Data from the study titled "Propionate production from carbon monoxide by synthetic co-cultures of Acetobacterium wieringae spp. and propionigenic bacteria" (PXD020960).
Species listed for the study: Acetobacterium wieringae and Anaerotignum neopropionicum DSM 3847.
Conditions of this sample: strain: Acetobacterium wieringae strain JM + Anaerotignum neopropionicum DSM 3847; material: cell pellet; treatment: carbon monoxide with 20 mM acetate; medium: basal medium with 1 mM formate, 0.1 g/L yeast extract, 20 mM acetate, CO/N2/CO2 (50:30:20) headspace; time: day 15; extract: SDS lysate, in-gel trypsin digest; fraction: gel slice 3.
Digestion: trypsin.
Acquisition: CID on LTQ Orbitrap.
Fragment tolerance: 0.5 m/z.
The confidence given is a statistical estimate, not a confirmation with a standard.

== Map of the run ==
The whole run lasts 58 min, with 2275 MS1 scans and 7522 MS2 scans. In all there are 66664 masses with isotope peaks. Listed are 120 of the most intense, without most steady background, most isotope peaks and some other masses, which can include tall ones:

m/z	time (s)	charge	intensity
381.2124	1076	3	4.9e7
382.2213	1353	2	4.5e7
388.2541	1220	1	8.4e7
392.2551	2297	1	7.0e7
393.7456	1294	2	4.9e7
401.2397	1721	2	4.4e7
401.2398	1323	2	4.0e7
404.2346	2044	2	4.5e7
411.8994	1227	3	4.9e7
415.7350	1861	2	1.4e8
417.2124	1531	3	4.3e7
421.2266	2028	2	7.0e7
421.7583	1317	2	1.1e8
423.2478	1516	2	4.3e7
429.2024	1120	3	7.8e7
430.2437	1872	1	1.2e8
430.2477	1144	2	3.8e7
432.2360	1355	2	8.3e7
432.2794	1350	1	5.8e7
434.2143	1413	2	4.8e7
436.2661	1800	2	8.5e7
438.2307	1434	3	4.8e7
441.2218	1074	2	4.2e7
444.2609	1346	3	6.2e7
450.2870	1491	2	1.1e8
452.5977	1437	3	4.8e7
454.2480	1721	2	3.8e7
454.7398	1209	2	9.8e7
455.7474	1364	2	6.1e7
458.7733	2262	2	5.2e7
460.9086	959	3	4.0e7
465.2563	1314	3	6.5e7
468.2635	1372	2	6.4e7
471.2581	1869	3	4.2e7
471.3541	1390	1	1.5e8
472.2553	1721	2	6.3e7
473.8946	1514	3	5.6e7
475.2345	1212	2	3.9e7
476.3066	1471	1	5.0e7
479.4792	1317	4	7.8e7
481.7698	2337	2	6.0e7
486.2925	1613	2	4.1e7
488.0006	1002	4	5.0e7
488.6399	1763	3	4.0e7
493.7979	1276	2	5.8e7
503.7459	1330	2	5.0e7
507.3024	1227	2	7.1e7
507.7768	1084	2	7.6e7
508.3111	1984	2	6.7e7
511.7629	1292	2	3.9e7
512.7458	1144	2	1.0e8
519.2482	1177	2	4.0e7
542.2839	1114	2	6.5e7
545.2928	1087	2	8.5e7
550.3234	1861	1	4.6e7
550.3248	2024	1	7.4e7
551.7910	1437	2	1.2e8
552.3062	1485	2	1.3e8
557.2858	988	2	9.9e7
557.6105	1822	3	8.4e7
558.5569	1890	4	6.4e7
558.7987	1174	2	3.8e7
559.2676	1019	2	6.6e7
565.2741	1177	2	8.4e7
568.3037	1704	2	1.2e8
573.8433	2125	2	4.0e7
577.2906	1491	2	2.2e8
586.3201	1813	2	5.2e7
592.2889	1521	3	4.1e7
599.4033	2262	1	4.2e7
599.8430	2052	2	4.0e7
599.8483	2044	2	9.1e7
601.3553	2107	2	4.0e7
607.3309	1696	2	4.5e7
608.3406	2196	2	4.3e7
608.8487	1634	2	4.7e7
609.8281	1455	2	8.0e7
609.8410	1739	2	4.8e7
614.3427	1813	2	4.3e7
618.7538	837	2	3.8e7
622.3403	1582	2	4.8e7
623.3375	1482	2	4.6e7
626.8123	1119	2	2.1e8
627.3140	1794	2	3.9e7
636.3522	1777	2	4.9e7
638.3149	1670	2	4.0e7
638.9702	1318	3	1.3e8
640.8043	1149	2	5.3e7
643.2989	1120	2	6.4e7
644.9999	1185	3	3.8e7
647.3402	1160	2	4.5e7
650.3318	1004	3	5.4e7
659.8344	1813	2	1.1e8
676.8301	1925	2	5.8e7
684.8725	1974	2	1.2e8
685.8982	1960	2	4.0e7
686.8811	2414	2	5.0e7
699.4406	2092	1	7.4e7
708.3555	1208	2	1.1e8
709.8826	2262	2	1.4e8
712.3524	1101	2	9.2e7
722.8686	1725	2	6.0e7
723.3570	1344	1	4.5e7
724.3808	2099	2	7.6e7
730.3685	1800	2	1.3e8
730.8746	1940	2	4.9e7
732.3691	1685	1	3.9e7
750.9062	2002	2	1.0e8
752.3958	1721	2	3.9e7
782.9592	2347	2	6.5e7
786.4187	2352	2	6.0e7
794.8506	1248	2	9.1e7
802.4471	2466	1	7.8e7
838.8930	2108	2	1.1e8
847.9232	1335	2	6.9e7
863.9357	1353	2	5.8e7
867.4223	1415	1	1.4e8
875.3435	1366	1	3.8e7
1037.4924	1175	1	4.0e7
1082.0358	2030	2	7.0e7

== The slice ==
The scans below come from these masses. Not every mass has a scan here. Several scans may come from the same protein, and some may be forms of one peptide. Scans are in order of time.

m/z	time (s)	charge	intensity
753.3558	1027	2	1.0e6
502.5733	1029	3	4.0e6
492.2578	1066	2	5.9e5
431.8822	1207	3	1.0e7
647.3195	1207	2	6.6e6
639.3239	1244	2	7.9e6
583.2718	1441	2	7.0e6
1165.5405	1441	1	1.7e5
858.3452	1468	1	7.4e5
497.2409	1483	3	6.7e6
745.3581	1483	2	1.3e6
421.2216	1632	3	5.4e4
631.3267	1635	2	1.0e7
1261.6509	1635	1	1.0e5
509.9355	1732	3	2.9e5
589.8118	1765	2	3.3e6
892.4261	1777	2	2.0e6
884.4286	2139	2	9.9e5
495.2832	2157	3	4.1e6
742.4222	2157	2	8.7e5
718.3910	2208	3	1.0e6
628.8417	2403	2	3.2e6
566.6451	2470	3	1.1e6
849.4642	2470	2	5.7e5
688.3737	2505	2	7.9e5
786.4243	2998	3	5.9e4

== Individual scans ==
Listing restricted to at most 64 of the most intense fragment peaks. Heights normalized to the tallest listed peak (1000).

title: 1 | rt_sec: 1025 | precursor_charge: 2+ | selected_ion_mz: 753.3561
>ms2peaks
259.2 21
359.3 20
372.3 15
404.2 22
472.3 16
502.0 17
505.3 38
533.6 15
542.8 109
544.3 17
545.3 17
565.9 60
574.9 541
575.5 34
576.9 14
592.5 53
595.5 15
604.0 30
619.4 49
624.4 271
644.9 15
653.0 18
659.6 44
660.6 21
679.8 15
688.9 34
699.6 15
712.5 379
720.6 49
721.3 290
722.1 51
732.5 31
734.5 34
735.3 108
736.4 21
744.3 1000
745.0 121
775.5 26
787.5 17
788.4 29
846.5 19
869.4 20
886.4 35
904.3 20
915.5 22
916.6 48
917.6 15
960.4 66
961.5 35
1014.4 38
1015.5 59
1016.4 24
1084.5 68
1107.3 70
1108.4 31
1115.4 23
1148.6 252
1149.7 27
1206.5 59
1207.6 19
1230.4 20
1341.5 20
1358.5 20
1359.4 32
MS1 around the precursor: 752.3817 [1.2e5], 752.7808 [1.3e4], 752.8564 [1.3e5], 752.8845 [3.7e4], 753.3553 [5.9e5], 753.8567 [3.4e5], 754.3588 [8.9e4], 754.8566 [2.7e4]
Ion assignments:
* 404.2 = y3
* 775.5 = y6
* 1148.6 = y9
* 574.9 = y9++
* 624.4 = y10++
* 688.9 = y11++
* 886.4 = y7-H2O
* 1084.5 = b9-H2O
* 1341.5 = b11-H2O
* 744.3 = parent-H2O++
* 1149.7 = y9 M+1
Proposed sequence: EEVPM(+15.99)EEIEKEK - confident
Protein: Elongation factor Ts (tsf, A0A1F2PDM2, Acetobacterium wieringae)

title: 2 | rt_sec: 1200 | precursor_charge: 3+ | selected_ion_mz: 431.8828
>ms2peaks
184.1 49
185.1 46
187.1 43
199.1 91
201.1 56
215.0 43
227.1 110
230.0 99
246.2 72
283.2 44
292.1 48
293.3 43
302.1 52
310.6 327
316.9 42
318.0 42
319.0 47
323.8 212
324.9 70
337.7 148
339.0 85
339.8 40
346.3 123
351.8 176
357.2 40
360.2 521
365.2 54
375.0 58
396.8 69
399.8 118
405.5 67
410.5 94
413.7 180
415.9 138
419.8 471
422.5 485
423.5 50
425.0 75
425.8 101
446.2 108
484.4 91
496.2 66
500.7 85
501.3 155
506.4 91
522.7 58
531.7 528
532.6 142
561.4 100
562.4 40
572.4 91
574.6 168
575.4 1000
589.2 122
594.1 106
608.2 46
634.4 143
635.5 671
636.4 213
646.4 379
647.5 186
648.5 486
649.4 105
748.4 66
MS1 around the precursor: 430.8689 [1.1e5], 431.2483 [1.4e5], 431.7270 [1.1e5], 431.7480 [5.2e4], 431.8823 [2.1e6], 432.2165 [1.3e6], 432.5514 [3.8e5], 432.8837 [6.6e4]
Ion assignments:
* 446.2 = y4
* 575.4 = y5
* 646.4 = y6
* 323.8 = y6++
* 501.3 = b4
* 648.5 = b5
* 360.2 = b6++
* 425.0 = b7++
* 415.9 = b7-H2O++
* 574.6 = b10++ or y10-H2O++
* 647.5 = y6 M+1
* 649.4 = b5 M+1
Proposed sequence: KEENFAEEVAK - confident
Protein: Elongation factor Ts (tsf, A0A1F2PDM2, Acetobacterium wieringae)

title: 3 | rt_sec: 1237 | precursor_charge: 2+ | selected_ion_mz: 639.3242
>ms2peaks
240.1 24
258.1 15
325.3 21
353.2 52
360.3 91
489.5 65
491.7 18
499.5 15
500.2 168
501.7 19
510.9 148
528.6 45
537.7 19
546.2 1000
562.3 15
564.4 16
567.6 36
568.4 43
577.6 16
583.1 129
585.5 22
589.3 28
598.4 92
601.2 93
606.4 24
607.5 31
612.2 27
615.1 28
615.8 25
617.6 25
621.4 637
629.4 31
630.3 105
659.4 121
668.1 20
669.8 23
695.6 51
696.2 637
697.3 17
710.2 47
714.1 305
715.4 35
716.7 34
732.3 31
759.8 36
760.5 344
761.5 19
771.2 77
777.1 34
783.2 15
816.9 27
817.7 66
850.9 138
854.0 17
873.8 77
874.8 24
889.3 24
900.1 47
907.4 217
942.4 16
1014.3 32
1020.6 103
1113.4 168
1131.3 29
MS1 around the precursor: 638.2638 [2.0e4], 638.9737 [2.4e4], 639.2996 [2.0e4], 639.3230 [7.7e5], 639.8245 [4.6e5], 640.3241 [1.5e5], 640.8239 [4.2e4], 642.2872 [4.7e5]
Ion assignments:
* 360.3 = y3
* 489.5 = y4
* 546.2 = y5
* 659.4 = y6
* 760.5 = y7
* 907.4 = y8
* 1020.6 = y9
* 510.9 = y9++
* 732.3 = b6
* 240.1 = b2-H2O
* 353.2 = b3-H2O
* 500.2 = b4-H2O
* 601.2 = b5-H2O
* 715.4 = b6-NH3
* 1113.4 = b10-H2O
* 630.3 = parent-H2O++
* 761.5 = y7 M+1
Proposed sequence: EQIM(+15.99)TIGENVK - confident
Protein: Elongation factor Ts (tsf, A0A1F2PDM2, Acetobacterium wieringae)

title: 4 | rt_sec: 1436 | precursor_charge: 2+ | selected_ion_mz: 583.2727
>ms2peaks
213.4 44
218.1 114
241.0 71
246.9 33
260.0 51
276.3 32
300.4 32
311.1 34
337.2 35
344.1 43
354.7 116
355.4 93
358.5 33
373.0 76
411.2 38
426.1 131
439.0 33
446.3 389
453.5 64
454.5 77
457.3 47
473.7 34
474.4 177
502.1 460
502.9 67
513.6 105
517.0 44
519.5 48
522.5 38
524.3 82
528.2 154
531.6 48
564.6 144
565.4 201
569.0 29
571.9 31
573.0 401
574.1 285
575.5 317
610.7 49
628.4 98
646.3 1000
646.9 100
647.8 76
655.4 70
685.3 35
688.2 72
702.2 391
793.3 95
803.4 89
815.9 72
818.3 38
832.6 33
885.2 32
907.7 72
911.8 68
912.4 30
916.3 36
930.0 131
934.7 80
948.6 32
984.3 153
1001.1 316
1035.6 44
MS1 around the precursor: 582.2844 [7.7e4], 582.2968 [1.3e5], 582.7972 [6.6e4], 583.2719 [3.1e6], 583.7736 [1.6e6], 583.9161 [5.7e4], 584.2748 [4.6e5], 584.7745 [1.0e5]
Relative to scan 2, the neutral mass is about 128.10 Da lighter. Shared peaks include that scan's y4, y5 and y6. Shifted by that mass: scan 2's b4 to 373.0 (b3 here).
Ion assignments:
* 218.1 = y2
* 446.3 = y4
* 575.5 = y5
* 646.3 = y6
* 793.3 = y7
* 373.0 = b3
* 628.4 = y6-H2O
* 241.0 = b2-H2O
* 502.1 = b4-H2O
* 702.2 = b6-H2O
Proposed sequence: EENFAEEVAK - probable
Protein: Elongation factor Ts (tsf, A0A1F2PDM2, Acetobacterium wieringae)

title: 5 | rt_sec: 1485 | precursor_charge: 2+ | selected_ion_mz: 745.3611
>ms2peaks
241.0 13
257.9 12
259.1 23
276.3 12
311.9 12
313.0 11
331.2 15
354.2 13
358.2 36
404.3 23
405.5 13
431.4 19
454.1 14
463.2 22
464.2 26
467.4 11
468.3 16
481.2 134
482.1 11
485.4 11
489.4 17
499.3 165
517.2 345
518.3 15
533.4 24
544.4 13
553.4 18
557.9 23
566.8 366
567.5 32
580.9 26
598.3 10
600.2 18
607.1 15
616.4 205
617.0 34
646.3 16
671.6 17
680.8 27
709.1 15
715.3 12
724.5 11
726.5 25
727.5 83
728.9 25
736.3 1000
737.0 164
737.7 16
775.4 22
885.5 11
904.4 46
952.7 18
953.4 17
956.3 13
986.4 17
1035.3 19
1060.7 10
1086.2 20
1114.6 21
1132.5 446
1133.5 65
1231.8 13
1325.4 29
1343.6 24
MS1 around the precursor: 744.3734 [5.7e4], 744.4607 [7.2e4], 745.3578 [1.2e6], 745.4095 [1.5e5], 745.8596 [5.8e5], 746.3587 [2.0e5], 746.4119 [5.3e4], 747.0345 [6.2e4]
Relative to scan 1, the neutral mass is about 15.99 Da lighter. Shared peaks include scan 1's y3 and y6. Shifted by that mass, divided by the ion's charge: scan 1's y9 to 1132.5, y9++ to 566.8, y10++ to 616.4, y11++ to 680.8.
Ion assignments:
* 404.3 = y3
* 533.4 = y4
* 775.4 = y6
* 904.4 = y7
* 1132.5 = y9
* 566.8 = y9++
* 616.4 = y10++
* 680.8 = y11++
* 358.2 = b3
* 1114.6 = y9-H2O
* 557.9 = y9-H2O++
* 736.3 = parent-H2O++
* 1133.5 = y9 M+1
Proposed sequence: EEVPMEEIEKEK - confident
Protein: Elongation factor Ts (tsf, A0A1F2PDM2, Acetobacterium wieringae)

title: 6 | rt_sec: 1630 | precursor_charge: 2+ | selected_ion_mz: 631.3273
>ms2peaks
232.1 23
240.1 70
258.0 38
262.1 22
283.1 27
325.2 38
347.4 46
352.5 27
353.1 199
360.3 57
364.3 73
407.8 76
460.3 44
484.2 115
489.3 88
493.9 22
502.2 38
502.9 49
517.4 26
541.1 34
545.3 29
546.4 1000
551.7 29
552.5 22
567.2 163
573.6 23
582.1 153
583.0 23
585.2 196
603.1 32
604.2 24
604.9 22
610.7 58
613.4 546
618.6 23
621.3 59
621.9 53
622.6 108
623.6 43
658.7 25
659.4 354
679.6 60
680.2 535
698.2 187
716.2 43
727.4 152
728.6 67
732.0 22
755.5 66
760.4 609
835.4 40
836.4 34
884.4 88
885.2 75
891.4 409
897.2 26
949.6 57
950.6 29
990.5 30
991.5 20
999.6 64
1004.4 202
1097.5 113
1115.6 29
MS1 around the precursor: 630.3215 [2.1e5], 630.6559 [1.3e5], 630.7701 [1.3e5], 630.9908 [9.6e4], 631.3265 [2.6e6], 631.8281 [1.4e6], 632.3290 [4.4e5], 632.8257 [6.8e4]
Compared with scan 3, the neutral mass is about 15.99 Da lighter. Recurring here: that scan's y3, y4, y5, y6 and y7. Moved by the same mass: that scan's b6 to 716.2, y8 to 891.4, y9 to 1004.4.
Ion assignments:
* 360.3 = y3
* 489.3 = y4
* 546.4 = y5
* 659.4 = y6
* 760.4 = y7
* 891.4 = y8
* 1004.4 = y9
* 567.2 = y10++
* 258.0 = b2
* 502.2 = b4
* 716.2 = b6
* 240.1 = b2-H2O
* 353.1 = b3-H2O
* 484.2 = b4-H2O
* 585.2 = b5-H2O
* 755.5 = b7-H2O
* 884.4 = b8-H2O
* 999.6 = b9-NH3
* 1097.5 = b10-H2O
* 622.6 = parent-H2O++
Proposed sequence: EQIMTIGENVK - confident
Protein: Elongation factor Ts (tsf, A0A1F2PDM2, Acetobacterium wieringae)

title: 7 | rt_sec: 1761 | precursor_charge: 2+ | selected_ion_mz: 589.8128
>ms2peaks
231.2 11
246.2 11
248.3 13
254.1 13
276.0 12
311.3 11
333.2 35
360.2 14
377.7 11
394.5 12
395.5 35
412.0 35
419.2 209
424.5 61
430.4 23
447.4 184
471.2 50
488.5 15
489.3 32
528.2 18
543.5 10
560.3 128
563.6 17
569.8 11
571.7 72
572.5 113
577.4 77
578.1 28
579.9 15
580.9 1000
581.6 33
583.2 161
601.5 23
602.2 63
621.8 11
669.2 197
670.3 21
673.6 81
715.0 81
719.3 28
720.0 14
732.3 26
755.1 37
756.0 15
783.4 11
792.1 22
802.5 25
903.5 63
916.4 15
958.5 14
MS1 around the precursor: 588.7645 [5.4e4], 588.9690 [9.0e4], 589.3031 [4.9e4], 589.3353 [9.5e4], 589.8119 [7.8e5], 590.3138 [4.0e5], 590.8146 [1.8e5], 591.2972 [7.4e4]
Ion assignments:
* 246.2 = y2
* 333.2 = y3
* 447.4 = y4
* 560.3 = y5
* 673.6 = y6
* 802.5 = y7
* 903.5 = y8
* 732.3 = b6
* 489.3 = b4-NH3
* 602.2 = b5-NH3
* 580.9 = parent-H2O++
Proposed sequence: QFTELINSAR - confident
Protein: phospholipase D (FXB42_15820, A0A5D0WHP5, Acetobacterium wieringae)

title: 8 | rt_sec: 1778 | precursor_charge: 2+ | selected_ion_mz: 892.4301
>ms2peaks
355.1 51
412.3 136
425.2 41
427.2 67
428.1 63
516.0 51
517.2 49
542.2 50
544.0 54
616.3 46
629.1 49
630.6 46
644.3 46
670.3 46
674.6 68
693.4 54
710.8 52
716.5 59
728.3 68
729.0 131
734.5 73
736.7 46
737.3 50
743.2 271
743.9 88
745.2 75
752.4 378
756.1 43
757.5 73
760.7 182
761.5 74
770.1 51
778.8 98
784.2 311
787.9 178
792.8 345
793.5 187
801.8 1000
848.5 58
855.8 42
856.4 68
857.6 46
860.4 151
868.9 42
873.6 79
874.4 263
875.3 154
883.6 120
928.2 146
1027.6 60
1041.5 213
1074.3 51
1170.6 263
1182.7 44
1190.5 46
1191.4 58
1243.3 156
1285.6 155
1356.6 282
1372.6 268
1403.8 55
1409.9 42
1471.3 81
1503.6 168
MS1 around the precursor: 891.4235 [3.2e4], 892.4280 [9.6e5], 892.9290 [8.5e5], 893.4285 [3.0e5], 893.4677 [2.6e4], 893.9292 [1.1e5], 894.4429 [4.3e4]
Ion assignments:
* 743.2 = y6
* 856.4 = y7
* 1027.6 = y9
* 1243.3 = y11
* 1372.6 = y12
* 1471.3 = y13
* 412.3 = b4
* 757.5 = b7
* 928.2 = b9
* 1041.5 = b10
* 1170.6 = b11
* 1285.6 = b12
* 1356.6 = b13
* 1503.6 = b14
* 752.4 = b14++
* 801.8 = b15++
* 792.8 = b15-H2O++
* 883.6 = parent-H2O++
* 857.6 = y7 M+1
Proposed sequence: KALVETDGNIEDAM(+15.99)VY - confident
Protein: Elongation factor Ts (tsf, A0A1F2PDM2, Acetobacterium wieringae)

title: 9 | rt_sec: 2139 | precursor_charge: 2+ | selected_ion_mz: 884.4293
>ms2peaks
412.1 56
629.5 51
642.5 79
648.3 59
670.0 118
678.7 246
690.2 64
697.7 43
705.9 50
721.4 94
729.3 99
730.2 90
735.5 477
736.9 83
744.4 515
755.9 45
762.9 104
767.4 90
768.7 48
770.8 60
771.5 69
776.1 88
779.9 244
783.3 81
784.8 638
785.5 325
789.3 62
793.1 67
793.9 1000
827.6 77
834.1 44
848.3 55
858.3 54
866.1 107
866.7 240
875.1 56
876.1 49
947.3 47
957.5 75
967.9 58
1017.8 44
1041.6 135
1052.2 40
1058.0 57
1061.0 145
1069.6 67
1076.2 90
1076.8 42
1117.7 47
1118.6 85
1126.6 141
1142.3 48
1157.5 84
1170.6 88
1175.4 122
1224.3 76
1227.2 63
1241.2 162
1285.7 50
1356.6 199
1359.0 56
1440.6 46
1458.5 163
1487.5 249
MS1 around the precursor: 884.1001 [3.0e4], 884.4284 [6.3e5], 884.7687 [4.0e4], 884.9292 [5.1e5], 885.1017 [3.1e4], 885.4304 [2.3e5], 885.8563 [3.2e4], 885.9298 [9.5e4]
Relative to scan 8, this peptide measures about 16.00 Da lighter. Shared peaks include that scan's b10, b11 and b12. Moved by the same mass, divided by the ion's charge: scan 8's b14 to 1487.5, b14++ to 744.4, b15++ to 793.9.
Ion assignments:
* 1126.6 = y10
* 642.5 = b6
* 1041.6 = b10
* 1170.6 = b11
* 1285.7 = b12
* 1487.5 = b14
* 744.4 = b14++
* 793.9 = b15++
* 735.5 = b14-H2O++
* 729.3 = a7
* 1356.6 = y12 or b13
Proposed sequence: KALVETDGNIEDAMVY - confident
Protein: Elongation factor Ts (tsf, A0A1F2PDM2, Acetobacterium wieringae)

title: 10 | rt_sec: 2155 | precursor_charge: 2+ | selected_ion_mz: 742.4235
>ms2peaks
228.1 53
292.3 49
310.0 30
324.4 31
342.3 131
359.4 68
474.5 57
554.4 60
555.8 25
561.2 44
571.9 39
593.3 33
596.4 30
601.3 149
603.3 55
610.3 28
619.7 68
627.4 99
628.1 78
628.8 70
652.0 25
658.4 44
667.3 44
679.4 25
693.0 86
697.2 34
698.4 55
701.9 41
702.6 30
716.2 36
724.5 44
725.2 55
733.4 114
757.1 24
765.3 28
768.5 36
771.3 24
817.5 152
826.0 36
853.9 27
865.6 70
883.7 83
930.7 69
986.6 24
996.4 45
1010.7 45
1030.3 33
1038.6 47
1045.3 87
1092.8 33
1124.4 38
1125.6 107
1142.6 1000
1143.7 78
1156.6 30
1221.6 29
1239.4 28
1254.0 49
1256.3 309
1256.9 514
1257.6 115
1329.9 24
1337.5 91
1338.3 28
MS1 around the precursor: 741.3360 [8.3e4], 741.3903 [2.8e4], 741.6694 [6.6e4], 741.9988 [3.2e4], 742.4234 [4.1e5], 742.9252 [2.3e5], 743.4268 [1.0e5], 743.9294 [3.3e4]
Ion assignments:
* 359.4 = y3
* 474.5 = y4
* 603.3 = y5
* 817.5 = y7
* 930.7 = y8
* 1045.3 = y9
* 1142.6 = y10
* 571.9 = y10++
* 1256.9 = y11
* 628.8 = y11++
* 693.0 = y12++
* 342.3 = b3
* 554.4 = b5
* 667.3 = b6
* 768.5 = b7
* 1010.7 = b9
* 1125.6 = b10
* 1337.5 = b12
* 698.4 = y6-H2O
* 324.4 = b3-H2O
* 1221.6 = b11-NH3
* 733.4 = parent-H2O++
* 1143.7 = y10 M+1
* 1338.3 = b12 M+1
Proposed sequence: VKNPDLTIEDLVK - confident
Protein: Elongation factor Ts (tsf, A0A1F2PDM2, Acetobacterium wieringae)

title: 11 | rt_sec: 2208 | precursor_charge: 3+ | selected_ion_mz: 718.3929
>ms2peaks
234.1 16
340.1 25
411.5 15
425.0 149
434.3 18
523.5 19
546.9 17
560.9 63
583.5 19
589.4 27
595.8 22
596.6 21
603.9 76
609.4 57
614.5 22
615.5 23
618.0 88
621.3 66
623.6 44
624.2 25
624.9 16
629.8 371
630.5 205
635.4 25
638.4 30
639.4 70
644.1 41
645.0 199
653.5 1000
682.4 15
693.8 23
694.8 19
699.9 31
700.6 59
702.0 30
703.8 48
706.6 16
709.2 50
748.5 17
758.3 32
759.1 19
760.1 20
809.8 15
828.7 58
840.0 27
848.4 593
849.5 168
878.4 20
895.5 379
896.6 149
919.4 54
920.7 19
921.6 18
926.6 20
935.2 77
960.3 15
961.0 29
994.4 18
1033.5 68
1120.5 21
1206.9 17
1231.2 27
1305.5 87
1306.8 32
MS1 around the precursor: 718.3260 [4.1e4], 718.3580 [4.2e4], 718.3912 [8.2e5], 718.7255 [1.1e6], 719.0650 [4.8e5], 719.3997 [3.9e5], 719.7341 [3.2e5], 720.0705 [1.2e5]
Ion assignments:
* 234.1 = y2
* 638.4 = y5
* 848.4 = y7
* 425.0 = y7++
* 919.4 = y8
* 1033.5 = y9
* 629.8 = y11++
* 703.8 = y12++
* 935.2 = y16++
* 895.5 = b9
* 1120.5 = b11
* 560.9 = b11++
* 618.0 = b12++
* 1305.5 = b13
* 653.5 = b13++
* 702.0 = b14++
* 758.3 = b15++
* 840.0 = b16++
* 961.0 = b18++
* 645.0 = b13-NH3++
* 849.5 = y7 M+1
Proposed sequence: AGGVNVHLFPQNAPIYIQSK - confident
Protein: phospholipase D (FXB42_15820, A0A5D0WHP5, Acetobacterium wieringae)

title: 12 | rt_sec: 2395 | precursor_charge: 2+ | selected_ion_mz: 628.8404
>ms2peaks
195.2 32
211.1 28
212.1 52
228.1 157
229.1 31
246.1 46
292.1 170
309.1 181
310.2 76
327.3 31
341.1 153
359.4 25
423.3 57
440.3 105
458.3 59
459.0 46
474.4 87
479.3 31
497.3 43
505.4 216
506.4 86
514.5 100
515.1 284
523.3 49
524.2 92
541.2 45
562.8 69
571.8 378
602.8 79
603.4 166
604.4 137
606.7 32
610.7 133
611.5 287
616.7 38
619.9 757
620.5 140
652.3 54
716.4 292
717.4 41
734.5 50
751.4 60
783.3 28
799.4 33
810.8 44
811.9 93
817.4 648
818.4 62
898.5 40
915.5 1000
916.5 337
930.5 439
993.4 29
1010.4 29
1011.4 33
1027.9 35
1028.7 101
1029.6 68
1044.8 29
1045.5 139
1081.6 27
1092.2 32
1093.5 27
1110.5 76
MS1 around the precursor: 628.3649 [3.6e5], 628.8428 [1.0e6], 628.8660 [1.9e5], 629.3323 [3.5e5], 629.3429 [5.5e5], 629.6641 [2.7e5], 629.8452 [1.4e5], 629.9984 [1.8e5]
Compared with scan 10, this peptide measures about 227.17 Da lighter. Shared peaks include that scan's y3, y4, y5, y7, y8, y9 and y10++. Shifted by that mass: that scan's b5 to 327.3 (b3 here), b6 to 440.3 (b4 here), b7 to 541.2 (b5 here), b9 to 783.3 (b7 here), b10 to 898.5 (b8 here).
Ion assignments:
* 246.1 = y2
* 359.4 = y3
* 474.4 = y4
* 603.4 = y5
* 716.4 = y6
* 817.4 = y7
* 930.5 = y8
* 1045.5 = y9
* 571.8 = y10++
* 212.1 = b2
* 327.3 = b3
* 440.3 = b4
* 541.2 = b5
* 783.3 = b7
* 898.5 = b8
* 1011.4 = b9
* 1110.5 = b10
* 228.1 = y2-H2O
* 341.1 = y3-H2O
* 799.4 = y7-H2O
* 1028.7 = y9-NH3
* 514.5 = y9-H2O++
* 195.2 = b2-NH3
* 309.1 = b3-H2O
* 423.3 = b4-NH3
* 524.2 = b5-NH3
* 993.4 = b9-H2O
* 619.9 = parent-H2O++
* 717.4 = y6 M+1
* 818.4 = y7 M+1
* 1029.6 = y9-NH3 M+1
Proposed sequence: NPDLTIEDLVK - confident
Protein: Elongation factor Ts (tsf, A0A1F2PDM2, Acetobacterium wieringae)

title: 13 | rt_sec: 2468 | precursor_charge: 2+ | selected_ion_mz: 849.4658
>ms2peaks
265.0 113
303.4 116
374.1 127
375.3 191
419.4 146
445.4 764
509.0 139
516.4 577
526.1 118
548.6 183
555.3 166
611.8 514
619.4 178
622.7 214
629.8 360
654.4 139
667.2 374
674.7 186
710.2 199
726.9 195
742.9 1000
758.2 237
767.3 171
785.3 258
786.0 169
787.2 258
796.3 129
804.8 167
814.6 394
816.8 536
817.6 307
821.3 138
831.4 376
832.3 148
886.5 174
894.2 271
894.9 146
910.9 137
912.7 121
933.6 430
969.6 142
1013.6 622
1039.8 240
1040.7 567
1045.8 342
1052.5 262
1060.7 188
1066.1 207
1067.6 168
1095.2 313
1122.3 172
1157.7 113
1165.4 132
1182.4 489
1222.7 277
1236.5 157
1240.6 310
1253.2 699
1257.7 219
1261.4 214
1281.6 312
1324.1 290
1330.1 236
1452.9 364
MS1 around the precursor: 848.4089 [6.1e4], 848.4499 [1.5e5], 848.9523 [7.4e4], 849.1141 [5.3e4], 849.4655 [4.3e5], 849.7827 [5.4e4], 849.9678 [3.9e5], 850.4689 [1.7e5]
Ion assignments:
* 303.4 = y2
* 374.1 = y3
* 445.4 = y4
* 516.4 = y5
* 629.8 = y6
* 1013.6 = y10
* 814.6 = b8
Proposed sequence: ALIDSNAEAALIAAAQR - confident
Protein: phospholipase D (FXB42_15820, A0A5D0WHP5, Acetobacterium wieringae)

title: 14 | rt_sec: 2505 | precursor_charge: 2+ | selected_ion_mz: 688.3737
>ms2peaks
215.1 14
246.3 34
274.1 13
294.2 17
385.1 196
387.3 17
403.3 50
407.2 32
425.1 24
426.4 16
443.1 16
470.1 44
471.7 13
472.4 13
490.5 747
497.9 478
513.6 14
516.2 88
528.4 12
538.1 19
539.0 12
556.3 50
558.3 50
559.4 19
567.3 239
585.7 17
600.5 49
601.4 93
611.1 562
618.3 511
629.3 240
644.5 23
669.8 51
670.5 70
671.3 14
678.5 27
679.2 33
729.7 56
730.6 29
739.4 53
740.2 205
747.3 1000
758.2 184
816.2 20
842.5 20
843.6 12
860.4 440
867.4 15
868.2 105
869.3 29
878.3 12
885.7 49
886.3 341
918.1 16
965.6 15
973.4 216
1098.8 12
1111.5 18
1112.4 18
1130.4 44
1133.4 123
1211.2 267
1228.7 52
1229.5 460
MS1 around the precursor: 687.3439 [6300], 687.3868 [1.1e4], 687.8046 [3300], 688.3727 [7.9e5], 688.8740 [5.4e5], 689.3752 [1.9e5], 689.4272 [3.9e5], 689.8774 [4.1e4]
Ion assignments:
* 246.3 = y2
* 618.3 = y5
* 747.3 = y6
* 860.4 = y7
* 973.4 = y8
* 1133.4 = y9
* 567.3 = y9++
* 516.2 = b4
* 629.3 = b5
* 758.2 = b6
* 886.3 = b7
* 1130.4 = b9
* 1229.5 = b10
* 842.5 = y7-H2O
* 558.3 = y9-H2O++
* 1228.7 = y10-H2O
* 385.1 = b3-H2O
* 740.2 = b6-H2O
* 868.2 = b7-H2O
* 601.4 = y5-NH3 or a5
* 679.2 = parent-H2O++
* 843.6 = y7-H2O M+1
Proposed sequence: EIC(+57.02)LLEQPFVK - confident
Protein: Elongation factor Ts (tsf, A0A1F2PDM2, Acetobacterium wieringae)

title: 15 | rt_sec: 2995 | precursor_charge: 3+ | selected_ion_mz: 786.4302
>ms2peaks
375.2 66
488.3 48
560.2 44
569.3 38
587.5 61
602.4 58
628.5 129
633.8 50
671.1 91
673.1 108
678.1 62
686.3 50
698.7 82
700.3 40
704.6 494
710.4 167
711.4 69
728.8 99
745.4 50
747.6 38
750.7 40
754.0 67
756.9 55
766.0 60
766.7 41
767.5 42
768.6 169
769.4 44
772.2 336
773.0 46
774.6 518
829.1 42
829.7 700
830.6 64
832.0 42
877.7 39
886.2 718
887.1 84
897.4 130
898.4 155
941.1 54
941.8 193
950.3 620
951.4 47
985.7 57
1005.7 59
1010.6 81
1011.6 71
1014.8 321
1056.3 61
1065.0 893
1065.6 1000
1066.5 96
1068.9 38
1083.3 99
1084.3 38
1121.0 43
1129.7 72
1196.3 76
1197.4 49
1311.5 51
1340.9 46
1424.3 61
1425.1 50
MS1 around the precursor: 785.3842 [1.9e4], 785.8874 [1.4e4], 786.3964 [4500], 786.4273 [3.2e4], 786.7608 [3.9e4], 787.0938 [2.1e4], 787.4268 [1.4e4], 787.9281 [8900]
Ion assignments:
* 602.4 = y5
* 628.5 = y11++
* 678.1 = y12++
* 728.8 = y13++
* 772.2 = y14++
* 829.7 = y15++
* 886.2 = y16++
* 950.3 = y17++
* 1014.8 = y18++
* 1065.0 = y19++
* 710.4 = y19+++
* 1129.7 = y20++
* 700.3 = b6
* 673.1 = b12++
* 569.3 = b5-H2O
* 1083.3 = b20-H2O++
* 671.1 = y18-H2O+++ or y18-NH3+++
Proposed sequence: VETEQLDSTVLENALIEAVKR - confident
Protein: phospholipase D (FXB42_15820, A0A5D0WHP5, Acetobacterium wieringae)

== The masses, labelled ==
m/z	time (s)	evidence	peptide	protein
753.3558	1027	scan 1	EEVPM(+15.99)EEIEKEK	tsf
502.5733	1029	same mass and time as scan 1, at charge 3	EEVPM(+15.99)EEIEKEK	tsf
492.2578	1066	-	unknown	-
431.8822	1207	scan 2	KEENFAEEVAK	tsf
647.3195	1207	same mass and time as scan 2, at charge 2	KEENFAEEVAK	tsf
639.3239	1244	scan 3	EQIM(+15.99)TIGENVK	tsf
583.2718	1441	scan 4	EENFAEEVAK	tsf
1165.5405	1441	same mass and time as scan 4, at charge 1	EENFAEEVAK	tsf
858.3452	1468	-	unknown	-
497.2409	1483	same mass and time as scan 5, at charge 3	EEVPMEEIEKEK	tsf
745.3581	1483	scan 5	EEVPMEEIEKEK	tsf
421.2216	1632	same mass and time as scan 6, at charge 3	EQIMTIGENVK	tsf
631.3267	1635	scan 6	EQIMTIGENVK	tsf
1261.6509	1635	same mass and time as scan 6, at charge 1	EQIMTIGENVK	tsf
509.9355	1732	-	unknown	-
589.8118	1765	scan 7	QFTELINSAR	phospholipase D (A0A5D0WHP5)
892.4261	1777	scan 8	KALVETDGNIEDAM(+15.99)VY	tsf
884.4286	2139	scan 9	KALVETDGNIEDAMVY	tsf
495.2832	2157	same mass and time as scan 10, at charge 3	VKNPDLTIEDLVK	tsf
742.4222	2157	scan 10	VKNPDLTIEDLVK	tsf
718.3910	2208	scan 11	AGGVNVHLFPQNAPIYIQSK	phospholipase D (A0A5D0WHP5)
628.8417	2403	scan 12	NPDLTIEDLVK	tsf
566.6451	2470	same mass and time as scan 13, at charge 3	ALIDSNAEAALIAAAQR	phospholipase D (A0A5D0WHP5)
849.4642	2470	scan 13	ALIDSNAEAALIAAAQR	phospholipase D (A0A5D0WHP5)
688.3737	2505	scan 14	EIC(+57.02)LLEQPFVK	tsf
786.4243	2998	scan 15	VETEQLDSTVLENALIEAVKR	phospholipase D (A0A5D0WHP5)

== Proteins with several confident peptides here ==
- Scans 1, 2, 3, 4, 5, 6, 8, 9, 10, 12 and 14: 8 peptides of Elongation factor Ts (tsf, A0A1F2PDM2, Acetobacterium wieringae). These scans cover residues 22-37, 110-121, 152-184 and 200-210 of its 214 residues.
- Scans 7, 11, 13 and 15: 4 peptides of phospholipase D (FXB42_15820, A0A5D0WHP5, Acetobacterium wieringae). These scans cover residues 82-98, 220-229, 236-256 and 279-298 of its 352 residues.